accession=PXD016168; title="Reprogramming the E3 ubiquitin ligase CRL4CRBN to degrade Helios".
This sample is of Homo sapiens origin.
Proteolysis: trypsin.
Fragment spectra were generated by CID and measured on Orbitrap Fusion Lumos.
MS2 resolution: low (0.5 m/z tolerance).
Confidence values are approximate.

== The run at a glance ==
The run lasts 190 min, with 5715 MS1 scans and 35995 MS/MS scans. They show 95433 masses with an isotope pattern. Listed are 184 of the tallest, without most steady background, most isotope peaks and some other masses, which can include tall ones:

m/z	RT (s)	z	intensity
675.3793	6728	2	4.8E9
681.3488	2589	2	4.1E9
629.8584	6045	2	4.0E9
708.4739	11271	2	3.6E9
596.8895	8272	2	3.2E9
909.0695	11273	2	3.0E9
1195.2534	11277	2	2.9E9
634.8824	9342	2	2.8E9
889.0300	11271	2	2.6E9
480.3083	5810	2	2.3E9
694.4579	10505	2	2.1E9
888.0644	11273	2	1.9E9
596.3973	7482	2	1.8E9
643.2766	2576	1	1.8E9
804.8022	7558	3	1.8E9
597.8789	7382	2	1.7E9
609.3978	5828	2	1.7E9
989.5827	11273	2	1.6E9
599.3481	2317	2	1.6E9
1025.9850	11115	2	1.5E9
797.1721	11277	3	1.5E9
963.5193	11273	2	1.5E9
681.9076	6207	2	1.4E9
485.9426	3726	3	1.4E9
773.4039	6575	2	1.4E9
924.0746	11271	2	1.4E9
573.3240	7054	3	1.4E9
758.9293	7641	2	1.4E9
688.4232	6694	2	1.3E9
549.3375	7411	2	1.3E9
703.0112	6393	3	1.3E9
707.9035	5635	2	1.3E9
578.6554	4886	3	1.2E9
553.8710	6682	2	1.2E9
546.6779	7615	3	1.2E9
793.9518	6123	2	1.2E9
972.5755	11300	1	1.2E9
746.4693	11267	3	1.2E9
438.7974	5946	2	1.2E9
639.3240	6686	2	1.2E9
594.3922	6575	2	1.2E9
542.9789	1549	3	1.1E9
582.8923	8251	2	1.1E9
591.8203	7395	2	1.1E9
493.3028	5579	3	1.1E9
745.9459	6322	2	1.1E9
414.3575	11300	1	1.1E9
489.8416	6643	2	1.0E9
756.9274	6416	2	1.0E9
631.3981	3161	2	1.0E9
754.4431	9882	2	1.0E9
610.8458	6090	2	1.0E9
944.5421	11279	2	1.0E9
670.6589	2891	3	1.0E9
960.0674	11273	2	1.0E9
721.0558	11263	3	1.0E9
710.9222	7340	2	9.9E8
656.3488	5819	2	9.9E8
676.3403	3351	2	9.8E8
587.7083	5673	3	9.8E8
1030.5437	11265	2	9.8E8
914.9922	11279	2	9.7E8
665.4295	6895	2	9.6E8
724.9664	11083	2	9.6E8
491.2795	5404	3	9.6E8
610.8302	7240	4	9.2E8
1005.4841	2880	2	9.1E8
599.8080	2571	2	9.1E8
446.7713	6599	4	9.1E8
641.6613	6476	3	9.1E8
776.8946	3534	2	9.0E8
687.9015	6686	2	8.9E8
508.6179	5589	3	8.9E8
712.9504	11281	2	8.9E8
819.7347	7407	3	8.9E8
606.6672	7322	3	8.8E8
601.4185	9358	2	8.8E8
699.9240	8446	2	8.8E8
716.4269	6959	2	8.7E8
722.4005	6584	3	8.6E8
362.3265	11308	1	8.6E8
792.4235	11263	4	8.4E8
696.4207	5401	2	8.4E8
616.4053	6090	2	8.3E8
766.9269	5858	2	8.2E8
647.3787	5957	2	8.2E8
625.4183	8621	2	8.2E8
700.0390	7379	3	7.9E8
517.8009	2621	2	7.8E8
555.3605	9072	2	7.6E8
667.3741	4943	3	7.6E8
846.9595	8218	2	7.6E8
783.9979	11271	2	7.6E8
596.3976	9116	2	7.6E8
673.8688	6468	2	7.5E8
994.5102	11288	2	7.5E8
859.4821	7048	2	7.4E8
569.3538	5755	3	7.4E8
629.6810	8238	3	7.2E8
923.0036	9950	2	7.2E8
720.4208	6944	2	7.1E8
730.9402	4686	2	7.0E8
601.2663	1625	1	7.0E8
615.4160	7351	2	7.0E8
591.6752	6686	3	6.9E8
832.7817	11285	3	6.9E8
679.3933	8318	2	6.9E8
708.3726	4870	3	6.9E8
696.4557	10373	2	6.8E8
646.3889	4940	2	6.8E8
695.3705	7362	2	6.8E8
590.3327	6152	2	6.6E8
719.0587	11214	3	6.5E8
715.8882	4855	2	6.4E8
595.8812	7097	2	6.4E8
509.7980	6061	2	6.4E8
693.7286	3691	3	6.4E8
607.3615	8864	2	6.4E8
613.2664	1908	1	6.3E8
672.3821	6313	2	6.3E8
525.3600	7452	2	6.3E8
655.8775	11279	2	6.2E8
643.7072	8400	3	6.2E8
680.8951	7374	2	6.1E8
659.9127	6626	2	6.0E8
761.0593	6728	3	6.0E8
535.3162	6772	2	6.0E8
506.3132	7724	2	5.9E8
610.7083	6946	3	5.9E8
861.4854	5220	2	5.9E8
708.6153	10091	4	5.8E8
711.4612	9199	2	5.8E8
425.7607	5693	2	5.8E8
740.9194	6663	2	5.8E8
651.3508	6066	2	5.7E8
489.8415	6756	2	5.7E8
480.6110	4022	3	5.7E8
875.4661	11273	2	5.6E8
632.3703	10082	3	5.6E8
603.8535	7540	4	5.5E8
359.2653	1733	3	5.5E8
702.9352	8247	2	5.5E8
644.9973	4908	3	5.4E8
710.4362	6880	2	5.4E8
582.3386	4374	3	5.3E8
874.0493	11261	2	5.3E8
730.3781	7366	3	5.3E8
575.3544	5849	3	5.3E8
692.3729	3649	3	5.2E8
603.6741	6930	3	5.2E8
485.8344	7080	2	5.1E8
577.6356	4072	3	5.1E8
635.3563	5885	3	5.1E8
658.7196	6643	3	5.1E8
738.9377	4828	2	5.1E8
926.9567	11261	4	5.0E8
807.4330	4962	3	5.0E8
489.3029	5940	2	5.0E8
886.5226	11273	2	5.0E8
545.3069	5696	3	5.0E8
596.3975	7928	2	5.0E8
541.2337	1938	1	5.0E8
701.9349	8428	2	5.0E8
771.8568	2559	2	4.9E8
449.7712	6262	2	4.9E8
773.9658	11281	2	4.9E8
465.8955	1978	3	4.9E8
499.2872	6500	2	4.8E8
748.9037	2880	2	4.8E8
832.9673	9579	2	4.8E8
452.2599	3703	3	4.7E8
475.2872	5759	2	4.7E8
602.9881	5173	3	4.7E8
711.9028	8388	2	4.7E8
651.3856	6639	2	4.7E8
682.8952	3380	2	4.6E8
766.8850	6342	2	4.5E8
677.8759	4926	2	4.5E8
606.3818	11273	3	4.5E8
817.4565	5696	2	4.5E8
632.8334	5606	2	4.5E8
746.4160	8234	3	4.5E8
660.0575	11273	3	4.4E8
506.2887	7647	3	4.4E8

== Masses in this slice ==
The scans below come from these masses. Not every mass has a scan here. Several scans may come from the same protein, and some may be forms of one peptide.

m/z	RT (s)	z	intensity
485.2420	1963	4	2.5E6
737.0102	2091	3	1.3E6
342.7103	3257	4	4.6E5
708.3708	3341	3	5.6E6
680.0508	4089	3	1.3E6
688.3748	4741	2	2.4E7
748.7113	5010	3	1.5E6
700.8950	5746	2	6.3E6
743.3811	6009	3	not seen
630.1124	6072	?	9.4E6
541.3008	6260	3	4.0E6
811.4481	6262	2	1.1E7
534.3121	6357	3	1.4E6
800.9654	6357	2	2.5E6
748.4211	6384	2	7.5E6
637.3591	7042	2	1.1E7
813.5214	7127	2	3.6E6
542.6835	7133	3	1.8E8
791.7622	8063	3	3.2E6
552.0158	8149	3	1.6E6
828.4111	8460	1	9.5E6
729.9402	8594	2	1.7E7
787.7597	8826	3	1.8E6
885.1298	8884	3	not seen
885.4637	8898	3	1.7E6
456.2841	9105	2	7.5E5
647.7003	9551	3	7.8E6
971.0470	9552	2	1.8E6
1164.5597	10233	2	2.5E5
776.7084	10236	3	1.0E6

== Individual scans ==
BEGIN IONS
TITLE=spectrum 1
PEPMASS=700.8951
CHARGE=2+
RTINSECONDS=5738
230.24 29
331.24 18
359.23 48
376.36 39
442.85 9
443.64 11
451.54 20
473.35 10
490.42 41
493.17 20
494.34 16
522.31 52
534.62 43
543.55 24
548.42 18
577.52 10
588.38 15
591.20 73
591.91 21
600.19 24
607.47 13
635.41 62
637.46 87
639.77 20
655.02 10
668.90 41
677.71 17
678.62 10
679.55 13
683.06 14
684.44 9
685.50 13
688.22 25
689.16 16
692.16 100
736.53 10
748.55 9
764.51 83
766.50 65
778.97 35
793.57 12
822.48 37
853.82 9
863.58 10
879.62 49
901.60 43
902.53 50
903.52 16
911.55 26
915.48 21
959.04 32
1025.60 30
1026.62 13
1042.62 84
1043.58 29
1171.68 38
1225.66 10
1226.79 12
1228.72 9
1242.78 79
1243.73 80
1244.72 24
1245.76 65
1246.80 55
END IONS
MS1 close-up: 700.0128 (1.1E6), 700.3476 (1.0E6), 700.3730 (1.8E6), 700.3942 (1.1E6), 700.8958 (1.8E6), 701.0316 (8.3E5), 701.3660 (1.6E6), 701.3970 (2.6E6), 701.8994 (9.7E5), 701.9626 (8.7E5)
Peptide candidates:
- (tmt)-EYLEFNK(tmt), probability 0.99
Protein: Centrosomal protein 20 (CEP20, Q96NB1)
What each peak is: 692.16 -> precursor-H2O 2+ | 637.46 -> y3 | 1042.62 -> y6 | 764.51 -> b4 | 766.50 -> y4 | 635.41 -> b3 | 522.31 -> b2 | 879.62 -> y5 | 359.23 -> b1 | 490.42 -> y2 | 376.36 -> y1 | 1025.60 -> b6 | 1043.58 -> y6 13C | 911.55 -> b5 | 331.24 -> a1 | 607.47 -> a3 | 1026.62 -> b6 13C | 473.35 -> y2-NH3

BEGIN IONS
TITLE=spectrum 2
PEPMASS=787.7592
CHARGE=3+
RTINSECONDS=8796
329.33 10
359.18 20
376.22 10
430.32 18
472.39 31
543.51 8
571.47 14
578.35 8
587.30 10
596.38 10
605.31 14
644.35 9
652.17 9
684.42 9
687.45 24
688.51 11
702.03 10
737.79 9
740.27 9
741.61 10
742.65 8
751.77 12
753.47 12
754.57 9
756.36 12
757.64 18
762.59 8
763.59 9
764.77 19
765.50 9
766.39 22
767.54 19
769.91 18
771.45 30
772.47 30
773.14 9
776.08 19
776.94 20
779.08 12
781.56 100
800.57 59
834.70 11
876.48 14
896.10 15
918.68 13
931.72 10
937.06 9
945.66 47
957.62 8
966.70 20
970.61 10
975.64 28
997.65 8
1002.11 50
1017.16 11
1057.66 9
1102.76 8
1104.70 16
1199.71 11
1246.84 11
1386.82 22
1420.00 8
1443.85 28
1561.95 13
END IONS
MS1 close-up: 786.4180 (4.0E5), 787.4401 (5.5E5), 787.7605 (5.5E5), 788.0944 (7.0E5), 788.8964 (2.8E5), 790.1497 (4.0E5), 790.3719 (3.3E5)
Peptide candidates:
- (tmt)-VTPC(cam)IPC(cam)SLEGHPLVLPSR, probability 0.99
Protein: Sacsin (SACS, Q9NZJ4)
What each peak is: 781.56 -> y7 | 800.57 -> b5 | 1002.11 -> b16 2+ | 945.66 -> b15 2+ | 472.39 -> y4 | 1443.85 -> b11 | 975.64 -> y9 | 687.45 -> b4 | 1386.82 -> b10 | 359.18 -> y3 | 966.70 -> y17 2+ | 430.32 -> b2 | 1104.70 -> y10 | 896.10 -> b14 2+ | 571.47 -> y5 | 918.68 -> y8 | 1561.95 -> y14 | 1017.16 -> y18 2+ | 1199.71 -> y11-H2O | 688.51 -> b4 13C | 329.33 -> b1 | 763.59 -> y7-H2O | 684.42 -> y6 | 1057.66 -> b7 | 957.62 -> y9-H2O or y17-H2O 2+

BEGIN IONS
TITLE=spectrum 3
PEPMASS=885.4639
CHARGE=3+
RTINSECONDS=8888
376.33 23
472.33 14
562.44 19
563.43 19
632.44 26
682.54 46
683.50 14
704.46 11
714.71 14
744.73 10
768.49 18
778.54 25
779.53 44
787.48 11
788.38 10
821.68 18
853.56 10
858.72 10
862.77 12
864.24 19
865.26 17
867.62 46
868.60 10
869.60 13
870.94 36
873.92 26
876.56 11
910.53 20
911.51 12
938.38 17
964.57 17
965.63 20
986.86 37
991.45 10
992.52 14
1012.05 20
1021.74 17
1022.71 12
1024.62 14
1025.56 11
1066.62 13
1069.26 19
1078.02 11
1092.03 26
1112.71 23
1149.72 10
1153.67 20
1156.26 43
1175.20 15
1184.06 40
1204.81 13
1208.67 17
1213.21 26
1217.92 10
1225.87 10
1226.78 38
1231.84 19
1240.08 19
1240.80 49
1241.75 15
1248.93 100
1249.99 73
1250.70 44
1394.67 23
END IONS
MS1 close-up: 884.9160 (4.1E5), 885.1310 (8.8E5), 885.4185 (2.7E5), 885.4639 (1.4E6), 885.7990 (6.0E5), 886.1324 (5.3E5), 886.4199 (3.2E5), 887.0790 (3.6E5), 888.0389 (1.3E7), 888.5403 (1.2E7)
Peptide candidates:
- (tmt)-NSSNFMNTTNFQSLRPLPSIR at M+1, probability 0.30
- (tmt)-NSSNFMNTTN(deam)FQSLRPLPSIR, probability 0.30
- (tmt)-NSSNFMN(deam)TTNFQSLRPLPSIR, probability 0.15
- (tmt)-NSSNFMNTTNFQ(deam)SLRPLPSIR, probability 0.10
A deamidated peptide is hard to tell from a heavier isotope of the unmodified one.
Protein: Intermembrane lipid transfer protein VPS13B (VPS13B, Q7Z7G8)
What each peak is, assuming the first: 682.54 -> y6 | 779.53 -> b5 | 1184.06 -> b19 2+ | 1226.78 -> b9 | 986.86 -> b15 2+ | 632.44 -> b4 | 910.53 -> b6 | 1208.67 -> b9-H2O | 938.38 -> y16 2+ | 1021.74 -> y9-NH3 | 683.50 -> y6 13C | 714.71 -> y12 2+ | 1024.62 -> b7 | 472.33 -> y4 | 911.51 -> b6 13C | 1022.71 -> y9-NH3 13C | 1025.56 -> b7 13C | 744.73 -> b11 2+ | 1149.72 -> y10-NH3

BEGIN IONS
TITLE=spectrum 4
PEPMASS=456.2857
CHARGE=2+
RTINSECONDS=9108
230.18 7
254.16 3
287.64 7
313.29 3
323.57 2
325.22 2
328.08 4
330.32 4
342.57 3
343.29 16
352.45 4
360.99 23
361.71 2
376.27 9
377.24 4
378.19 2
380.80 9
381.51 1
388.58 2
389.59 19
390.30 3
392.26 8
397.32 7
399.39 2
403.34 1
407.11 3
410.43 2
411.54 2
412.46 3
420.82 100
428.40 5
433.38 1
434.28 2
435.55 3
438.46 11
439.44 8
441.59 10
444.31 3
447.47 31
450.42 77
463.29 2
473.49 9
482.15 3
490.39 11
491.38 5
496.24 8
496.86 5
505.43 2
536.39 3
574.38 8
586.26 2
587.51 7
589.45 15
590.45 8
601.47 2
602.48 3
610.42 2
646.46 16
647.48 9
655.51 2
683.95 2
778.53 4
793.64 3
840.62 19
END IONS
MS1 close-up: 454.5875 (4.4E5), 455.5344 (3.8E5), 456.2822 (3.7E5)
Peptide candidates: unknown

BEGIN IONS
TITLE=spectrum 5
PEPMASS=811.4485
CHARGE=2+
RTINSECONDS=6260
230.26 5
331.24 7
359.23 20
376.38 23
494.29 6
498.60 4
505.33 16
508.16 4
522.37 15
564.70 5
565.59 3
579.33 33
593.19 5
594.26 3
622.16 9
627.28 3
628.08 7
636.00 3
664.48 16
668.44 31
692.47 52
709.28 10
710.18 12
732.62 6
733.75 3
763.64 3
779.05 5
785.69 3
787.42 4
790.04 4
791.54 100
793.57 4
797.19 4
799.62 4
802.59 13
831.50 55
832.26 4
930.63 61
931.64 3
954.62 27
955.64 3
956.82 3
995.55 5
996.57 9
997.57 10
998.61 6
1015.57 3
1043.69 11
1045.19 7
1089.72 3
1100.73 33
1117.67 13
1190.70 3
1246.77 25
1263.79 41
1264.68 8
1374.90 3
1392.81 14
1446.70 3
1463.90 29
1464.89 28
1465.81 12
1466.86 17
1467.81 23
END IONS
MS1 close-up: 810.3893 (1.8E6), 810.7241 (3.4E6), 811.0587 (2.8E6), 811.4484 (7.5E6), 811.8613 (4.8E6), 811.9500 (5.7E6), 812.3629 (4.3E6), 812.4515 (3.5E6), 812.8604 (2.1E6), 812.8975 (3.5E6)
Peptide candidates:
- (tmt)-EYGIVYYEK(tmt), probability 0.99
Protein: Phosphatidylinositol 3-kinase catalytic subunit type 3 (PIK3C3, Q8NEB9)
What each peak is: 791.54 -> b5 | 930.63 -> y5 | 831.50 -> y4 | 692.47 -> b4 | 1263.79 -> y8 | 1100.73 -> y7 | 579.33 -> b3 | 668.44 -> y3 | 954.62 -> b6 | 1246.77 -> b8 or y8-NH3 | 376.38 -> y1 | 359.23 -> b1 | 505.33 -> y2 | 664.48 -> a4 | 522.37 -> b2 | 802.59 -> precursor-H2O 2+ | 1117.67 -> b7 | 1043.69 -> y6 | 1264.68 -> y8 13C | 331.24 -> a1 | 494.29 -> a2 | 763.64 -> a5 | 931.64 -> y5 13C | 955.64 -> b6 13C | 1089.72 -> a7

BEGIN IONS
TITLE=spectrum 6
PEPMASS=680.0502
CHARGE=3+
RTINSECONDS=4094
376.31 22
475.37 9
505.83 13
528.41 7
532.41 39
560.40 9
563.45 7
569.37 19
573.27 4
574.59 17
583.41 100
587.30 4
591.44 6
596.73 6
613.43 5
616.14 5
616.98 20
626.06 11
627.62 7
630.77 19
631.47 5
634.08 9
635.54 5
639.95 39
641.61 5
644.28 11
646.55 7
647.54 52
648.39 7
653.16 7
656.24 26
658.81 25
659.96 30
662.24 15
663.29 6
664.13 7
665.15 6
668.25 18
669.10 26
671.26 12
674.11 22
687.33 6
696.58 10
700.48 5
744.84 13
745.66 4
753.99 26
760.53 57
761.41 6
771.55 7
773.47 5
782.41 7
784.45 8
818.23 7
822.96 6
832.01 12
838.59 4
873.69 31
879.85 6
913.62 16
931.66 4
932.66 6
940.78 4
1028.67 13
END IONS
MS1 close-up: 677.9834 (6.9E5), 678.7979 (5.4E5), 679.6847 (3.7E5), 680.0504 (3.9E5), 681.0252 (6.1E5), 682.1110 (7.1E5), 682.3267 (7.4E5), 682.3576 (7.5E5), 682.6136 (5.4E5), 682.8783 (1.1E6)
Peptide candidates:
- (tmt)-NALQQEN(deam)HIIDGVK(tmt), probability 0.98
Protein: SRA stem-loop-interacting RNA-binding protein, mitochondrial (SLIRP, Q9GZT3)
What each peak is: 583.41 -> b8 2+ | 760.53 -> y5 | 647.54 -> y4 | 639.95 -> b9 2+ | 532.41 -> y3 | 873.69 -> y6 | 753.99 -> b11 2+ | 376.31 -> y1 | 674.11 -> precursor-H2O 3+ | 574.59 -> b8-H2O 2+ | 913.62 -> b6 | 505.83 -> y7 2+ or b7-H2O 2+ | 1028.67 -> b7 | 832.01 -> b13 2+ | 696.58 -> b10 2+ | 475.37 -> y2 | 784.45 -> b5 | 563.45 -> y8 2+ | 528.41 -> b3 | 648.39 -> y4 13C | 761.41 -> y5 13C

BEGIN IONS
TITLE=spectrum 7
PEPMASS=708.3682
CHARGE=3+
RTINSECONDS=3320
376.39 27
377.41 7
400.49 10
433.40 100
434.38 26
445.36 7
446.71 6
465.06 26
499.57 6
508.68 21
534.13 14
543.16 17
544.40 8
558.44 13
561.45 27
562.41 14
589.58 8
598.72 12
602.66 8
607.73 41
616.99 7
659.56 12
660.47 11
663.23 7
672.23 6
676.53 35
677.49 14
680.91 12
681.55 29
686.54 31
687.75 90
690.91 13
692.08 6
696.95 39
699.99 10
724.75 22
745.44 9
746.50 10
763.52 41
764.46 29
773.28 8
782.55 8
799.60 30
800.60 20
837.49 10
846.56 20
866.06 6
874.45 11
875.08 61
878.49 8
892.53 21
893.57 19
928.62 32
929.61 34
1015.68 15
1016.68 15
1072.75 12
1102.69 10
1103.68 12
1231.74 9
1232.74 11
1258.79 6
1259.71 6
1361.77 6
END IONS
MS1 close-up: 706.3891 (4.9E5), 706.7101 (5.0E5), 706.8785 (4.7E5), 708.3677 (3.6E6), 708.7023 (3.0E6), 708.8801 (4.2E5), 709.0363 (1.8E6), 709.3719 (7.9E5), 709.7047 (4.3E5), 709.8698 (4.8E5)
Peptide candidates:
- (tmt)-SGALQIESSEESDQGK(tmt), probability 0.99
Protein: Receptor-type tyrosine-protein phosphatase F (PTPRF, P10586)
What each peak is: 433.40 -> y2 | 763.52 -> y5 | 607.73 -> b10-H2O 2+ | 676.53 -> y4 | 928.62 -> b7 | 686.54 -> b5 | 799.60 -> b6 | 561.45 -> y3 | 376.39 -> y1 | 434.38 -> y2 13C | 465.06 -> b7 2+ | 724.75 -> b12 2+ | 892.53 -> y6 | 508.68 -> b8 2+ | 800.60 -> b6 13C | 1015.68 -> b8 | 677.49 -> y4 13C | 558.44 -> b4 | 680.91 -> b11 2+ | 598.72 -> y9 2+ | 874.45 -> b15 2+ or y6-H2O | 746.50 -> y5-NH3 | 400.49 -> b6 2+ | 1102.69 -> b9 | 1231.74 -> b10 | 589.58 -> y9-H2O 2+ | 663.23 -> y10 2+ | 377.41 -> y1 13C | 445.36 -> b3 | 499.57 -> b8-H2O 2+ | 446.71 -> y6 2+

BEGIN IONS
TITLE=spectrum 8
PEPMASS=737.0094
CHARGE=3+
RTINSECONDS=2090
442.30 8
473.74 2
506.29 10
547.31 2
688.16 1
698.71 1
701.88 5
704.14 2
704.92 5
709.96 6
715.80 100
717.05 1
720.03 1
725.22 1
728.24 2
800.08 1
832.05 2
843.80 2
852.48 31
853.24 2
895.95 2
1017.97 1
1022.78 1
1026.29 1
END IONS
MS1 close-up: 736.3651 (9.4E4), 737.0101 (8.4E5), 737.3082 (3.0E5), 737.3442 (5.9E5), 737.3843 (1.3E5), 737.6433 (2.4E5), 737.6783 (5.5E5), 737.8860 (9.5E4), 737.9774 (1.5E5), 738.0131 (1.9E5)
Peptide candidates:
- (tmt)-DSDRNEQLSQWDSPM(ox)R, probability 0.90
Protein: Intermembrane lipid transfer protein VPS13B (VPS13B, Q7Z7G8)
What each peak is: 852.48 -> b12 2+ | 506.29 -> y4 | 701.88 -> b10 2+ | 473.74 -> b6 2+ | 547.31 -> b3

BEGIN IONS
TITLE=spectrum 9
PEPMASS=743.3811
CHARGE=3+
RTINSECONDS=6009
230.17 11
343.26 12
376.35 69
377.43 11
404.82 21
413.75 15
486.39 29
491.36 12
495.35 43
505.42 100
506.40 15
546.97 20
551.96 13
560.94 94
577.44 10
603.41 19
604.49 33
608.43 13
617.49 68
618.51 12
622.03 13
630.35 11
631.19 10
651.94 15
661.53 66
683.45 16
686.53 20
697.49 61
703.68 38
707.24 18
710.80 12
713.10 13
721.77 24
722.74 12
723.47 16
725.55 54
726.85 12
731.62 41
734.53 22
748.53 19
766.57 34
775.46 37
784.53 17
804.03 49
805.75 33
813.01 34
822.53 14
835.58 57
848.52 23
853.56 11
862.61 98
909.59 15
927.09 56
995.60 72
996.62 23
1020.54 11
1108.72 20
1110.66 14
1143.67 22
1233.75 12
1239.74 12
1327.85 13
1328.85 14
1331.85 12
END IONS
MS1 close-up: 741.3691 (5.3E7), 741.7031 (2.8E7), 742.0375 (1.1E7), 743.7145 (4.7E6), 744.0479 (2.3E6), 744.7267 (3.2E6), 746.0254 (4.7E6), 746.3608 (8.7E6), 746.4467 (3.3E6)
Peptide candidates:
- (tmt)-FNPHTYMIC(cam)SSGVEK(tmt), probability 0.99
Protein: DDB1- and CUL4-associated factor 5 (DCAF5, Q96JK2)
What each peak is: 505.42 -> y2 | 862.61 -> b13 2+ | 560.94 -> b7 2+ | 995.60 -> y7 | 376.35 -> y1 | 617.49 -> b8 2+ | 661.53 -> y4 | 697.49 -> b9 2+ | 835.58 -> y6 | 725.55 -> b4 | 804.03 -> b12-H2O 2+ | 495.35 -> b6 2+ | 775.46 -> b11-H2O 2+ | 813.01 -> b12 2+ | 604.49 -> y3 | 996.62 -> y7 13C | 1108.72 -> y8 | 748.53 -> y5 | 784.53 -> b11 2+ | 506.40 -> y2 13C | 413.75 -> b5 2+ | 608.43 -> b8-H2O 2+ | 551.96 -> b7-H2O 2+ | 1233.75 -> b8 | 1239.74 -> y9 | 491.36 -> b2 | 853.56 -> b13-H2O 2+

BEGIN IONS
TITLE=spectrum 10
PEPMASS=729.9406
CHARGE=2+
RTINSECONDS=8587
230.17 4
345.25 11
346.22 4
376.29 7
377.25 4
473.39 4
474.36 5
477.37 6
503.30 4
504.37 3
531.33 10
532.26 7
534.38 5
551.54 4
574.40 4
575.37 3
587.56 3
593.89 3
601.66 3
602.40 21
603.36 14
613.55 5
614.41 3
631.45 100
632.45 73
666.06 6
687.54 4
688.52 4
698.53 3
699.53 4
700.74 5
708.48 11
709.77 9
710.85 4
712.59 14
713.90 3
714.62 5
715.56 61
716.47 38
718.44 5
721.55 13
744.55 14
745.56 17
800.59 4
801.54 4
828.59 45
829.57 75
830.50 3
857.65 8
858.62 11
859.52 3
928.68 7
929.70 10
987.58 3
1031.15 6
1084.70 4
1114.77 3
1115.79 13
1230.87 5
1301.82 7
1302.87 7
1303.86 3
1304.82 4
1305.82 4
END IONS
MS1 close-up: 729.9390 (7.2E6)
Peptide candidates:
- (tmt)-DWALLPGTK(tmt), probability 0.99
Protein: Sacsin (SACS, Q9NZJ4)
What each peak is: 631.45 -> y4 | 715.56 -> b4 | 828.59 -> b5 | 602.40 -> b3 | 744.55 -> y5 | 345.25 -> b1 | 531.33 -> b2 | 857.65 -> y6 | 928.68 -> y7 | 376.29 -> y1 | 477.37 -> y2 | 613.55 -> y4-H2O | 534.38 -> y3 | 800.59 -> a5 | 574.40 -> a3 | 503.30 -> a2 | 1114.77 -> y8

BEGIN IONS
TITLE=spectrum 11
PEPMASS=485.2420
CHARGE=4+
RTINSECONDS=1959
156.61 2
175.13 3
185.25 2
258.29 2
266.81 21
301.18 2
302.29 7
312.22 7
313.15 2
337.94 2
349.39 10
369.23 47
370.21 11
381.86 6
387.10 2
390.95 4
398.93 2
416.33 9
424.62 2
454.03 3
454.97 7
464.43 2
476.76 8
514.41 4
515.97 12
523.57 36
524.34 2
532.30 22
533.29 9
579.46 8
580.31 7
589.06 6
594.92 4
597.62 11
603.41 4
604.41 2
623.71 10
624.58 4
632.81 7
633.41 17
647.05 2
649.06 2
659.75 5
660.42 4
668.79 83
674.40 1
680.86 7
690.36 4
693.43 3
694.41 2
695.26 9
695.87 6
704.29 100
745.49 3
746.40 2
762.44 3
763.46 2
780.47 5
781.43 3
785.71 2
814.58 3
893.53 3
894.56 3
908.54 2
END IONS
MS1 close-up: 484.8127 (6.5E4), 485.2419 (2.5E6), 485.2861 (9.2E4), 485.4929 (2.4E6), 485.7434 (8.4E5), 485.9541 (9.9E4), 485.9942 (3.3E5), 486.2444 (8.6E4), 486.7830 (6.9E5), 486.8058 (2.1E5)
Peptide candidates:
- (tmt)-EGYNSIHYAAAYGHR, probability 0.99
Protein: Serine/threonine-protein phosphatase 6 regulatory ankyrin repeat subunit B (ANKRD44, Q8N8A2)
What each peak is: 704.29 -> b11 2+ | 668.79 -> b10 2+ | 369.23 -> y3 | 523.57 -> y9 2+ | 532.30 -> y4 | 266.81 -> y4 2+ | 515.97 -> b7 2+ | 597.62 -> b8 2+ | 370.21 -> y3 13C | 349.39 -> y9 3+ | 623.71 -> y11 2+ or b9-H2O 2+ | 533.29 -> y4 13C | 416.33 -> b2 | 695.26 -> b11-H2O 2+ or b11-NH3 2+ | 579.46 -> b3 | 632.81 -> b9 2+ | 312.22 -> y2 | 454.97 -> y8 2+ | 780.47 -> b5 | 603.41 -> y5 | 175.13 -> y1 | 893.53 -> b6 | 693.43 -> b4 | 745.49 -> y7 | 604.41 -> y5 13C | 908.54 -> y8 | 674.40 -> y6

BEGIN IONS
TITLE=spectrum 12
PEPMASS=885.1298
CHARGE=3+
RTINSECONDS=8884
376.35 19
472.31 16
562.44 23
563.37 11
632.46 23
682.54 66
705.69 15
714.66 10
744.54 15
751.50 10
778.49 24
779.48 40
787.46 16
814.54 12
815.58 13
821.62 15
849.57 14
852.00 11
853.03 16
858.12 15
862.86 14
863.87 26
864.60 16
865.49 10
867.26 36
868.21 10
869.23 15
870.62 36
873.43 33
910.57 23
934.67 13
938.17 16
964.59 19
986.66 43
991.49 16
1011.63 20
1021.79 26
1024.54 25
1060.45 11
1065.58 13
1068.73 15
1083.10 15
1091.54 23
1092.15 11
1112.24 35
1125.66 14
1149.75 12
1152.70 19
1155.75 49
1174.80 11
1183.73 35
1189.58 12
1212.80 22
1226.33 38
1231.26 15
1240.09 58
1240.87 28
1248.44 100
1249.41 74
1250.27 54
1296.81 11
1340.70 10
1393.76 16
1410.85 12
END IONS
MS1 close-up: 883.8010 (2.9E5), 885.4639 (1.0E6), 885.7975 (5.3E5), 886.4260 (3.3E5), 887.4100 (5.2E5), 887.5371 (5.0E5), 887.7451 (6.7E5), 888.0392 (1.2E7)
Peptide candidates:
- (tmt)-NSSNFMNTTNFQSLRPLPSIR, probability 0.99
Protein: Intermembrane lipid transfer protein VPS13B (VPS13B, Q7Z7G8)
What each peak is: 682.54 -> y6 | 1240.09 -> b20 2+ | 1155.75 -> y20 2+ | 986.66 -> b15 2+ | 779.48 -> b5 | 1183.73 -> b19 2+ | 1112.24 -> y19 2+ | 1024.54 -> b7 | 632.46 -> b4 | 910.57 -> b6 | 1091.54 -> b17 2+ | 1011.63 -> y17 2+ | 938.17 -> y16 2+ | 472.31 -> y4 | 1068.73 -> y18 2+ | 744.54 -> b11 2+ | 1231.26 -> b20-H2O 2+ | 821.62 -> y7-NH3 | 705.69 -> y12-H2O 2+ | 1125.66 -> b8 | 934.67 -> y8-NH3 | 815.58 -> y14 2+ | 1410.85 -> y12-NH3 | 1149.75 -> y10-NH3 | 1174.80 -> b19-H2O 2+ | 852.00 -> b13 2+ | 1296.81 -> y11-NH3 | 1340.70 -> b10 | 751.50 -> a5 | 714.66 -> y12 2+

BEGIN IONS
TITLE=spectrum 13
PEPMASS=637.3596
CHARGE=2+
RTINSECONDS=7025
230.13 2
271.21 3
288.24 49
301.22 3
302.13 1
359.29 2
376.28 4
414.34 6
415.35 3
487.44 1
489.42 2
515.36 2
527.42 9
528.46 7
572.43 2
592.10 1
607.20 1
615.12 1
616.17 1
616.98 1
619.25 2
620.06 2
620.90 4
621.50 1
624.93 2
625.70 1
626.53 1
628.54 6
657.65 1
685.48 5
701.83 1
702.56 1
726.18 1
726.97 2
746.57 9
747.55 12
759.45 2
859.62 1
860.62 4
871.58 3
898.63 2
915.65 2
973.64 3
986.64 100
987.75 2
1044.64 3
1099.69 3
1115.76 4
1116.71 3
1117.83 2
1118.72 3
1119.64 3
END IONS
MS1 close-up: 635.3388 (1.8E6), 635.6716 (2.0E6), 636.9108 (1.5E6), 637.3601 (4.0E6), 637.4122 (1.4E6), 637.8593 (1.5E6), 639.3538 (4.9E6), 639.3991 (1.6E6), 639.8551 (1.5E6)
Peptide candidates:
- (tmt)-EGVGLWDIR, probability 0.99
Protein: DDB1- and CUL4-associated factor 5 (DCAF5, Q96JK2)
What each peak is: 986.64 -> b7 | 288.24 -> y2 | 628.54 -> precursor-H2O 2+ | 1099.69 -> b8 | 871.58 -> b6 | 271.21 -> y2-NH3 | 915.65 -> y8 | 515.36 -> b3 | 759.45 -> y6 | 572.43 -> b4 | 987.75 -> b7 13C

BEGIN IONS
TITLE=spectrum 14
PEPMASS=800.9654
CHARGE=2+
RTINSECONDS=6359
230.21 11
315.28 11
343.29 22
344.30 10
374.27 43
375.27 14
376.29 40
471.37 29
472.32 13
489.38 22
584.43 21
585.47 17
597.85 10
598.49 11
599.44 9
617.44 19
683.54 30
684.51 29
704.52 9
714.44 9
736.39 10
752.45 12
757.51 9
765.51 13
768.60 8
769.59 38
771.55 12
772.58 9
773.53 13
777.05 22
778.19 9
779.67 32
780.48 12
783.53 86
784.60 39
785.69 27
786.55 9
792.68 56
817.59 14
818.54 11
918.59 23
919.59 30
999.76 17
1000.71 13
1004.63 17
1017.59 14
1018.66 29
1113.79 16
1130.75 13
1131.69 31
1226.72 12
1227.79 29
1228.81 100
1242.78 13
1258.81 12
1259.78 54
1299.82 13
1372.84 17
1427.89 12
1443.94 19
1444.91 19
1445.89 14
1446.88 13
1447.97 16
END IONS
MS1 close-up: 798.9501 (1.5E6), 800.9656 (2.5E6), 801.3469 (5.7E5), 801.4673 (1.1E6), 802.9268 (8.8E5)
Peptide candidates:
- (tmt)-IQLVTSQIDAQR, probability 0.99
Protein: THO complex subunit 4 (ALYREF, Q86V81)
What each peak is: 374.27 -> y3 | 683.54 -> b4 | 1227.79 -> b9 | 471.37 -> b2 | 918.59 -> y8 | 343.29 -> b1 | 489.38 -> y4 | 584.43 -> b3 | 999.76 -> b7 | 1017.59 -> y9 | 375.27 -> y3 13C | 817.59 -> y7 | 1000.71 -> b7 13C | 1130.75 -> y10 | 1258.81 -> y11 | 315.28 -> a1

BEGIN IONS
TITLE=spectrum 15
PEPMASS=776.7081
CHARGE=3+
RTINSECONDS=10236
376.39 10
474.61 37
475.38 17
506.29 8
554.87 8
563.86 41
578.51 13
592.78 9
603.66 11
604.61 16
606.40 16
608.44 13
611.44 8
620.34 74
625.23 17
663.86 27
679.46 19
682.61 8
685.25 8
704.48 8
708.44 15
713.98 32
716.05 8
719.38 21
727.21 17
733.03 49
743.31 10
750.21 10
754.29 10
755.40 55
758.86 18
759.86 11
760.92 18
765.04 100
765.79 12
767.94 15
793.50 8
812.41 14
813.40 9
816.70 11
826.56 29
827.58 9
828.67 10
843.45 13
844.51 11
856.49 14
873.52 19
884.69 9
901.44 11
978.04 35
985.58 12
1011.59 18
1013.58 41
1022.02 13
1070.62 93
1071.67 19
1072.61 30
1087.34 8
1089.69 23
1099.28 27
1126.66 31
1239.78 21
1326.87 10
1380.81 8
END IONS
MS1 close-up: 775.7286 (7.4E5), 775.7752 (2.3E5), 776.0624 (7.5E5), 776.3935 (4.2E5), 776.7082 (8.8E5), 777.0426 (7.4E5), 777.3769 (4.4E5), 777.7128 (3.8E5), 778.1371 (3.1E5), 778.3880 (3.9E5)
Peptide candidates:
- (tmt)-GAGYTFGQDISETFNHANGL, probability 0.99
Protein: Serine/threonine-protein phosphatase 2A catalytic subunit alpha isoform (PPP2CA, P67775) (or a close relative)
What each peak is: 1070.62 -> b18 2+ | 620.34 -> b10 2+ | 1013.58 -> b17 2+ | 563.86 -> b9 2+ | 978.04 -> b16 2+ | 1126.66 -> b9 | 1072.61 -> y10-NH3 | 826.56 -> b6 | 663.86 -> b11 2+ | 1099.28 -> b19 2+ | 1089.69 -> y10 | 1239.78 -> b10 | 873.52 -> y8 | 679.46 -> b5 | 1011.59 -> b8 | 856.49 -> y8-NH3 | 578.51 -> b4 | 985.58 -> y9-NH3 | 1326.87 -> b11 | 827.58 -> b6 13C | 506.29 -> b8 2+ | 611.44 -> b10-H2O 2+

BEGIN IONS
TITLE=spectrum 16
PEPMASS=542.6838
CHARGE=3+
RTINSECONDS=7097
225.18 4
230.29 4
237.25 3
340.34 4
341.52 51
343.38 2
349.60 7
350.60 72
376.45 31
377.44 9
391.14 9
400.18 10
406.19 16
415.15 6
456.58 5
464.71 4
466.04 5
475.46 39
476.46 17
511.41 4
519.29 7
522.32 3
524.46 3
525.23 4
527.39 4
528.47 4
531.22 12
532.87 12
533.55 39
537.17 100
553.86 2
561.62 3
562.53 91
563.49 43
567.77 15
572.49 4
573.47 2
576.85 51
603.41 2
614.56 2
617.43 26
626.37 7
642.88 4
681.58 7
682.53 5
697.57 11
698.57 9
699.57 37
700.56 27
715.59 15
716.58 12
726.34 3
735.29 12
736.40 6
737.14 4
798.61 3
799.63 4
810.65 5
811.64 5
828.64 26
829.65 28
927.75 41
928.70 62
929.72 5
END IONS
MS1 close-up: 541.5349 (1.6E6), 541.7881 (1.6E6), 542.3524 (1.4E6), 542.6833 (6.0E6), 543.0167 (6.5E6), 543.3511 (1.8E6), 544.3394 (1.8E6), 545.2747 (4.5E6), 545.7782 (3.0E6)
Peptide candidates:
- (tmt)-LLASTLVHSVK(tmt), probability 0.99
Protein: Bcl-2-associated transcription factor 1 (BCLAF1, Q9NYF8)
What each peak is: 537.17 -> precursor-H2O 3+ | 562.53 -> y3 | 350.60 -> y4 2+ | 576.85 -> b9 2+ | 563.49 -> y3 13C | 927.75 -> b7 | 475.46 -> y2 | 699.57 -> y4 | 376.45 -> y1 | 828.64 -> b6 | 476.46 -> y2 13C | 715.59 -> b5 | 532.87 -> b8 2+ | 697.57 -> b5-H2O | 400.18 -> y5 2+ | 391.14 -> y9 3+ or y5-H2O 2+ | 377.44 -> y1 13C | 681.58 -> y4-H2O | 810.65 -> b6-H2O | 798.61 -> y5 | 614.56 -> b4 | 343.38 -> b1

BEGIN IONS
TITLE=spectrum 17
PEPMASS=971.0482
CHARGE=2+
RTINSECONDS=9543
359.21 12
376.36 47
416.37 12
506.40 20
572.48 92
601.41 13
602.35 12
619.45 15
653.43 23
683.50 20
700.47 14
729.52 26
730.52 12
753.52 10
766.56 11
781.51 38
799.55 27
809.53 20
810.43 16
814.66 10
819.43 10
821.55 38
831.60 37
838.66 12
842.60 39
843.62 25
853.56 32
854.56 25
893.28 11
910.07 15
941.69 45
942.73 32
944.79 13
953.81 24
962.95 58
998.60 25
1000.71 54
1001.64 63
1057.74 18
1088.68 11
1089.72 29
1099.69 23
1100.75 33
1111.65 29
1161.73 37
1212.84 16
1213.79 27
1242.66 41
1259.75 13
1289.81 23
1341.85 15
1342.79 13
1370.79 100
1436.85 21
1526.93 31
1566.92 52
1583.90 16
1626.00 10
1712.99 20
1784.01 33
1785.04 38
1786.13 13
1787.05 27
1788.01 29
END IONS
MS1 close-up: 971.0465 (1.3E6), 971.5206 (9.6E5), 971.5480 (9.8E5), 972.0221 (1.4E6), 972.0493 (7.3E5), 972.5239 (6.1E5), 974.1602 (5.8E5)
Peptide candidates:
- (tmt)-SVGQQLVFSFNEK(tmt), probability 0.99
Protein: Vesicle-fusing ATPase (NSF, P46459)
What each peak is: 962.95 -> precursor-NH3 2+ | 1000.71 -> y6 | 376.36 -> y1 | 941.69 -> b7 | 842.60 -> b6 | 853.56 -> y5 | 942.73 -> b7 13C | 729.52 -> b5 | 843.62 -> b6 13C | 1099.69 -> y7 | 1436.85 -> b11 | 1212.84 -> y8 | 619.45 -> y3 | 601.41 -> b4 | 416.37 -> b2 | 730.52 -> b5 13C | 766.56 -> y4 | 1088.68 -> b8

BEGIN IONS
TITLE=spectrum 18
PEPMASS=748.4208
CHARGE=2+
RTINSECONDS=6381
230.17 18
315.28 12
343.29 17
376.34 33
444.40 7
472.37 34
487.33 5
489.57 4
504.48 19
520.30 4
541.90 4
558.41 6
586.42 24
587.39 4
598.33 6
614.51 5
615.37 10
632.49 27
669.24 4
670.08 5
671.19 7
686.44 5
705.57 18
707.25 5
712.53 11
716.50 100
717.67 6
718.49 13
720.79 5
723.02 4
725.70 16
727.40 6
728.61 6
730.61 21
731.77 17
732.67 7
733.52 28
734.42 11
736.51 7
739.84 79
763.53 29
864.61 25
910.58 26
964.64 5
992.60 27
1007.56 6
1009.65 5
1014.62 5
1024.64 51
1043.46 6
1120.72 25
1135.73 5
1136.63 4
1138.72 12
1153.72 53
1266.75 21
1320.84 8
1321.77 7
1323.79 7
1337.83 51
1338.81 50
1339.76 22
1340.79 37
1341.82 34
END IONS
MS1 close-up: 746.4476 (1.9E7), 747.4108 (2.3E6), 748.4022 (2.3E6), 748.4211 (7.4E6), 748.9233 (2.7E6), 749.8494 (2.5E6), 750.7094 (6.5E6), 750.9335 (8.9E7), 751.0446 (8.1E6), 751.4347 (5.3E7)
Peptide candidates:
- (tmt)-LENFMQQK(tmt), probability 0.99
Protein: Sacsin (SACS, Q9NZJ4)
What each peak is: 716.50 -> b4-NH3 | 739.84 -> precursor-H2O 2+ | 1153.72 -> y7 | 1024.64 -> y6 | 472.37 -> b2 | 376.34 -> y1 | 763.53 -> y4 | 733.52 -> b4 | 992.60 -> b6 | 632.49 -> y3 | 910.58 -> y5 | 864.61 -> b5 | 1120.72 -> b7 | 586.42 -> b3 | 504.48 -> y2 | 343.29 -> b1 | 315.28 -> a1 | 734.42 -> b4 13C | 615.37 -> y3-NH3 | 444.40 -> a2 | 717.67 -> b4-NH3 13C | 1007.56 -> y6-NH3 | 558.41 -> a3 | 614.51 -> y3-H2O | 1135.73 -> y7-H2O | 964.64 -> a6 | 487.33 -> y2-NH3 | 587.39 -> b3 13C

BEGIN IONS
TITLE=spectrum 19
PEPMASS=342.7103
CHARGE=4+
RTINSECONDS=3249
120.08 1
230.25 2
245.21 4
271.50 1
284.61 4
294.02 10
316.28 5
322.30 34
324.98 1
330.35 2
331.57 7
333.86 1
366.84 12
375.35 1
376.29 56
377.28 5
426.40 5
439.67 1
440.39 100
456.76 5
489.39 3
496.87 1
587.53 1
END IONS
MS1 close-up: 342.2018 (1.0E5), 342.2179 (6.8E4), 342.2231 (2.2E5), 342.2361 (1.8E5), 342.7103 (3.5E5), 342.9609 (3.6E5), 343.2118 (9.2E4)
Peptide candidates:
- (tmt)-HLHDFLK(tmt), probability 0.90
Protein: Serine/threonine-protein phosphatase 4 regulatory subunit 1 (PPP4R1, Q8TF05)
What each peak is: 440.39 -> b5 2+ | 376.29 -> y1 | 366.84 -> b4 2+ | 294.02 -> b5 3+ | 377.28 -> y1 13C | 489.39 -> y2

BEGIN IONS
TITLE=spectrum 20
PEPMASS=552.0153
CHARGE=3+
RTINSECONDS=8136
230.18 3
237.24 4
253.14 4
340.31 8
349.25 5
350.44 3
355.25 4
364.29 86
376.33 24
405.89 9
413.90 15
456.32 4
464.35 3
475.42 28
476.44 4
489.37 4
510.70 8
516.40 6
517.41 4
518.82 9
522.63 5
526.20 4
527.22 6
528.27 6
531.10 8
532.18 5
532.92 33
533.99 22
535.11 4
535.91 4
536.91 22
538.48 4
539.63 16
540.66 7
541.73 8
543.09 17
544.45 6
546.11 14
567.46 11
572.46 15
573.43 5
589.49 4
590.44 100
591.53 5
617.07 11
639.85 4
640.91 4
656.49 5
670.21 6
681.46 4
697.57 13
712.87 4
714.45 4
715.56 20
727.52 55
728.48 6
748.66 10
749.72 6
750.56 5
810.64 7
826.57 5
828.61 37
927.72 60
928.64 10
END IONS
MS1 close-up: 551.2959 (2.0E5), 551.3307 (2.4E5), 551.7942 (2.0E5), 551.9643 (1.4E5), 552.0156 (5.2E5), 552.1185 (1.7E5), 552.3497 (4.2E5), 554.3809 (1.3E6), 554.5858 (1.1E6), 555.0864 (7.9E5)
Relative to scan 16, this peptide measures about 27.99 Da heavier. Shared peaks include scan 16's b5, b6, b7, b8 2+, y1 and y2. Shifted by that mass, divided by the ion's charge: that scan's y3 to 590.44, y4 to 727.52, y4 2+ to 364.29, y5 to 826.57, y5 2+ to 413.90.
Peptide candidates:
- (tmt)-LLASTLVHS(fo)VK(tmt), probability 0.90
Protein: Bcl-2-associated transcription factor 1 (BCLAF1, Q9NYF8)
What each peak is: 590.44 -> y3 | 364.29 -> y4 2+ | 927.72 -> b7 | 727.52 -> y4 | 828.61 -> b6 | 532.92 -> b8 2+ | 475.42 -> y2 | 376.33 -> y1 | 715.56 -> b5 | 413.90 -> y5 2+ | 572.46 -> y3-H2O | 546.11 -> precursor-H2O 3+ | 697.57 -> b5-H2O | 928.64 -> b7 13C | 405.89 -> b6-H2O 2+ | 728.48 -> y4 13C | 656.49 -> y10 2+ | 591.53 -> y3 13C | 826.57 -> y5 | 476.44 -> y2 13C | 456.32 -> b2 | 464.35 -> b7 2+

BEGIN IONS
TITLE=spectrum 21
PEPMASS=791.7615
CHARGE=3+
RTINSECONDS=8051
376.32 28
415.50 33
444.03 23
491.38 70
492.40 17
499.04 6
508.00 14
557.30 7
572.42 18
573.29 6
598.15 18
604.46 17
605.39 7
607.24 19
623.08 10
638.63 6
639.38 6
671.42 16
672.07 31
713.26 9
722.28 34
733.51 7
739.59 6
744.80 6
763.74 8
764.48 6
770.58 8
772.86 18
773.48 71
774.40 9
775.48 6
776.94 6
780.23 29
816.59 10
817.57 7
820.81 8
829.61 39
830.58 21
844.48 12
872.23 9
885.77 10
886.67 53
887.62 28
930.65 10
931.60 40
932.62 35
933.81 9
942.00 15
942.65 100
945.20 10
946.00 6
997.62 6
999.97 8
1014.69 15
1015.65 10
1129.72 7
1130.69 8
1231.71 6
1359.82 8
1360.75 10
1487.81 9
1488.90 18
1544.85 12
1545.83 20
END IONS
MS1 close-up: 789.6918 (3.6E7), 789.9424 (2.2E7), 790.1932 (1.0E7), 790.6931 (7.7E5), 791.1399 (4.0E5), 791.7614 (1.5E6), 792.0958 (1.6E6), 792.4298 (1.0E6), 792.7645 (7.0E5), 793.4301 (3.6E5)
Peptide candidates:
- (tmt)-VVGSPFDPTTEQGPQIDK(tmt), probability 0.99
Protein: Retinal dehydrogenase 2 (ALDH1A2, O94788)
What each peak is: 491.38 -> y2 | 886.67 -> y6 | 931.60 -> b7 | 829.61 -> y5 | 722.28 -> y11 2+ | 415.50 -> y5 2+ | 376.32 -> y1 | 887.62 -> y6 13C | 444.03 -> y6 2+ | 830.58 -> y5 13C | 572.42 -> b4 | 772.86 -> b13 2+ | 604.46 -> y3 | 492.40 -> y2 13C | 671.42 -> b11-H2O 2+ | 1014.69 -> y7 | 942.00 -> b16 2+ | 508.00 -> y7 2+ | 1544.85 -> b13 | 816.59 -> b6 | 885.77 -> b15 2+ | 623.08 -> y9 2+ | 945.20 -> y15 2+ | 1015.65 -> y7 13C | 1487.81 -> b12 | 770.58 -> y12-H2O 2+ | 1359.82 -> b11 | 1129.72 -> b9 | 605.39 -> y3 13C | 573.29 -> b4 13C | 997.62 -> y7-NH3

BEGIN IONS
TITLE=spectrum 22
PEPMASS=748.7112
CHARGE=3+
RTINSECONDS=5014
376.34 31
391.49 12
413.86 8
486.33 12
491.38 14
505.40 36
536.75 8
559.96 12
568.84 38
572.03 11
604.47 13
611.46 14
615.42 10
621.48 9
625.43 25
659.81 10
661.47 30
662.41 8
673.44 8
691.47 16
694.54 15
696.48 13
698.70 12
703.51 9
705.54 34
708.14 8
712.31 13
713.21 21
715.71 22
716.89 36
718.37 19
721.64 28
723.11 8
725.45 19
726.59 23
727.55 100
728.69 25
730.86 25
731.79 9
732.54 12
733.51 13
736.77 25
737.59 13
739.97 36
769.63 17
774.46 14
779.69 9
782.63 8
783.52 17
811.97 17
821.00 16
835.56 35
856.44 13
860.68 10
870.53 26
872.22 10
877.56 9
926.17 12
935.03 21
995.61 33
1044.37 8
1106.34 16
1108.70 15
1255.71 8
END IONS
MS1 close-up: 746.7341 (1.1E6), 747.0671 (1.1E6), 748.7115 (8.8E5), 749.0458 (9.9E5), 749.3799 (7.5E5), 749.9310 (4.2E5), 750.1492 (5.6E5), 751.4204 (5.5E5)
Relative to scan 9, the neutral mass is about 15.99 Da heavier. Recurring here: that scan's b5 2+, y1, y2, y3, y4, y6, y7 and y8. Shifted by that mass, divided by the ion's charge: that scan's b7 2+ to 568.84, b8 2+ to 625.43, b9 2+ to 705.54, b12 2+ to 821.00, b13 2+ to 870.53.
Peptide candidates:
- (tmt)-FNPHTYM(ox)IC(cam)SSGVEK(tmt), probability 0.99
Protein: DDB1- and CUL4-associated factor 5 (DCAF5, Q96JK2)
What each peak is: 568.84 -> b7 2+ | 505.40 -> y2 | 739.97 -> b10-H2O 2+ | 835.56 -> y6 | 705.54 -> b9 2+ | 995.61 -> y7 | 376.34 -> y1 | 661.47 -> y4 | 870.53 -> b13 2+ | 625.43 -> b8 2+ | 725.45 -> b4 | 783.52 -> b11-H2O 2+ | 811.97 -> b12-H2O 2+ | 821.00 -> b12 2+ | 1108.70 -> y8 | 491.38 -> b2 | 696.48 -> b9-H2O 2+ | 604.47 -> y3 | 559.96 -> b7-H2O 2+ | 877.56 -> y13 2+ | 413.86 -> b5 2+ | 662.41 -> y4 13C | 1255.71 -> y9

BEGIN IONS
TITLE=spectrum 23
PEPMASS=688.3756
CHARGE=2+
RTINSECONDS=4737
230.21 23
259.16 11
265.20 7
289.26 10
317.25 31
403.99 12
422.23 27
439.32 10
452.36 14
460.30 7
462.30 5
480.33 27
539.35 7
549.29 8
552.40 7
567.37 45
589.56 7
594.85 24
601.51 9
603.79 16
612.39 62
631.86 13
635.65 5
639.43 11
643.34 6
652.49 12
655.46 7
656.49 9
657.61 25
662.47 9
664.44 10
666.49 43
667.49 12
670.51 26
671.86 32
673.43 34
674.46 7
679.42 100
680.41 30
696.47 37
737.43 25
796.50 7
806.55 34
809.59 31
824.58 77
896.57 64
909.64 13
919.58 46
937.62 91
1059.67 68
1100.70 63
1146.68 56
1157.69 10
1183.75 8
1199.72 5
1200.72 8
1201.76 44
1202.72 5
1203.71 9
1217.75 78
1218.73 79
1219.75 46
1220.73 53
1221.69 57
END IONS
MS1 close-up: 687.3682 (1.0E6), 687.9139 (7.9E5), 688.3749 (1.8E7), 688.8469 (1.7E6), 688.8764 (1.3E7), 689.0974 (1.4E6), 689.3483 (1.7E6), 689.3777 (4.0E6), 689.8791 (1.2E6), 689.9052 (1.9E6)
Peptide candidates:
- (tmt)-SYSLGSIYTR, probability 0.99
Protein: Three-prime repair exonuclease 1 (TREX1, Q9NSU2)
What each peak is: 679.42 -> precursor-H2O 2+ | 937.62 -> b7 | 824.58 -> b6 | 1059.67 -> y9 | 896.57 -> y8 | 1100.70 -> b8 | 919.58 -> b7-H2O | 567.37 -> b3 | 1201.76 -> b9 | 696.47 -> y6 | 806.55 -> b6-H2O | 317.25 -> b1 | 809.59 -> y7 | 422.23 -> y3-NH3 | 480.33 -> b2 | 737.43 -> b5 | 452.36 -> a2 | 909.64 -> a7 | 652.49 -> a4 | 259.16 -> y2-NH3 | 639.43 -> y5 | 439.32 -> y3 | 289.26 -> a1 | 662.47 -> b4-H2O | 1183.75 -> b9-H2O | 549.29 -> b3-H2O | 552.40 -> y4 | 539.35 -> a3 | 796.50 -> a6 | 462.30 -> b2-H2O | 1202.72 -> b9 13C

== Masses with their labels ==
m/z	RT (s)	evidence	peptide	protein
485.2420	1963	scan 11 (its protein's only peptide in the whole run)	(tmt)-EGYNSIHYAAAYGHR	ANKRD44 (rests on one peptide)
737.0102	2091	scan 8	(tmt)-DSDRNEQLSQWDSPM(ox)R	VPS13B
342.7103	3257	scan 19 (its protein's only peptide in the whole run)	(tmt)-HLHDFLK(tmt)	PPP4R1 (rests on one peptide)
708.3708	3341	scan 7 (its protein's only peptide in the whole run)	(tmt)-SGALQIESSEESDQGK(tmt)	PTPRF (rests on one peptide)
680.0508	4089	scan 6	(tmt)-NALQQEN(deam)HIIDGVK(tmt)	SLIRP
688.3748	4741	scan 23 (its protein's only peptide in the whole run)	(tmt)-SYSLGSIYTR	TREX1 (rests on one peptide)
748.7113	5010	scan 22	(tmt)-FNPHTYM(ox)IC(cam)SSGVEK(tmt)	DCAF5
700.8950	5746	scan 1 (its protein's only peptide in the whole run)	(tmt)-EYLEFNK(tmt)	CEP20 (rests on one peptide)
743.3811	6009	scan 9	(tmt)-FNPHTYMIC(cam)SSGVEK(tmt)	DCAF5
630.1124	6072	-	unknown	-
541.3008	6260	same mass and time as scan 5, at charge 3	(tmt)-EYGIVYYEK(tmt)	PIK3C3
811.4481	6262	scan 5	(tmt)-EYGIVYYEK(tmt)	PIK3C3
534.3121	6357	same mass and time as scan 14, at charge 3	(tmt)-IQLVTSQIDAQR	ALYREF
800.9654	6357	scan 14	(tmt)-IQLVTSQIDAQR	ALYREF
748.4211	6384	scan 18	(tmt)-LENFMQQK(tmt)	SACS
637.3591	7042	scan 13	(tmt)-EGVGLWDIR	DCAF5
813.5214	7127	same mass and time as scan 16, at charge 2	(tmt)-LLASTLVHSVK(tmt)	BCLAF1
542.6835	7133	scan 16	(tmt)-LLASTLVHSVK(tmt)	BCLAF1
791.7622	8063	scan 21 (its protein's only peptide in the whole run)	(tmt)-VVGSPFDPTTEQGPQIDK(tmt)	ALDH1A2 (rests on one peptide)
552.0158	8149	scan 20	(tmt)-LLASTLVHS(fo)VK(tmt)	BCLAF1
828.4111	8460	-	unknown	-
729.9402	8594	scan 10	(tmt)-DWALLPGTK(tmt)	SACS
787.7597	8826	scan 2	(tmt)-VTPC(cam)IPC(cam)SLEGHPLVLPSR	SACS
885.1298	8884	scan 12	(tmt)-NSSNFMNTTNFQSLRPLPSIR	VPS13B
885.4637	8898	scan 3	(tmt)-NSSNFMNTTNFQSLRPLPSIR at M+1 (uncertain)	VPS13B
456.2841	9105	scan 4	unknown	-
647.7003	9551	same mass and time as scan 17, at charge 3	(tmt)-SVGQQLVFSFNEK(tmt)	NSF
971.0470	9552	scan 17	(tmt)-SVGQQLVFSFNEK(tmt)	NSF
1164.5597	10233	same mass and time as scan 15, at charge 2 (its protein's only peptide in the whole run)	(tmt)-GAGYTFGQDISETFNHANGL	PPP2CA (or a close relative) (rests on one peptide)
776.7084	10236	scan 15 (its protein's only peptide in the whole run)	(tmt)-GAGYTFGQDISETFNHANGL	PPP2CA (or a close relative) (rests on one peptide)

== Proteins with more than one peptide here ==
- Scans 2, 10 and 18: 3 peptides of Sacsin (SACS, Q9NZJ4). These scans cover residues 2094-2112, 3277-3285 and 4571-4578 of its 4579 residues.
- Scans 3, 8 and 12: 2 peptides of Intermembrane lipid transfer protein VPS13B (VPS13B, Q7Z7G8). These scans cover residues 672-692 and 2953-2968 of its 4022 residues.
- Scans 9, 13 and 22: 2 peptides of DDB1- and CUL4-associated factor 5 (DCAF5, Q96JK2). These scans cover residues 210-218 and 341-355 of its 942 residues.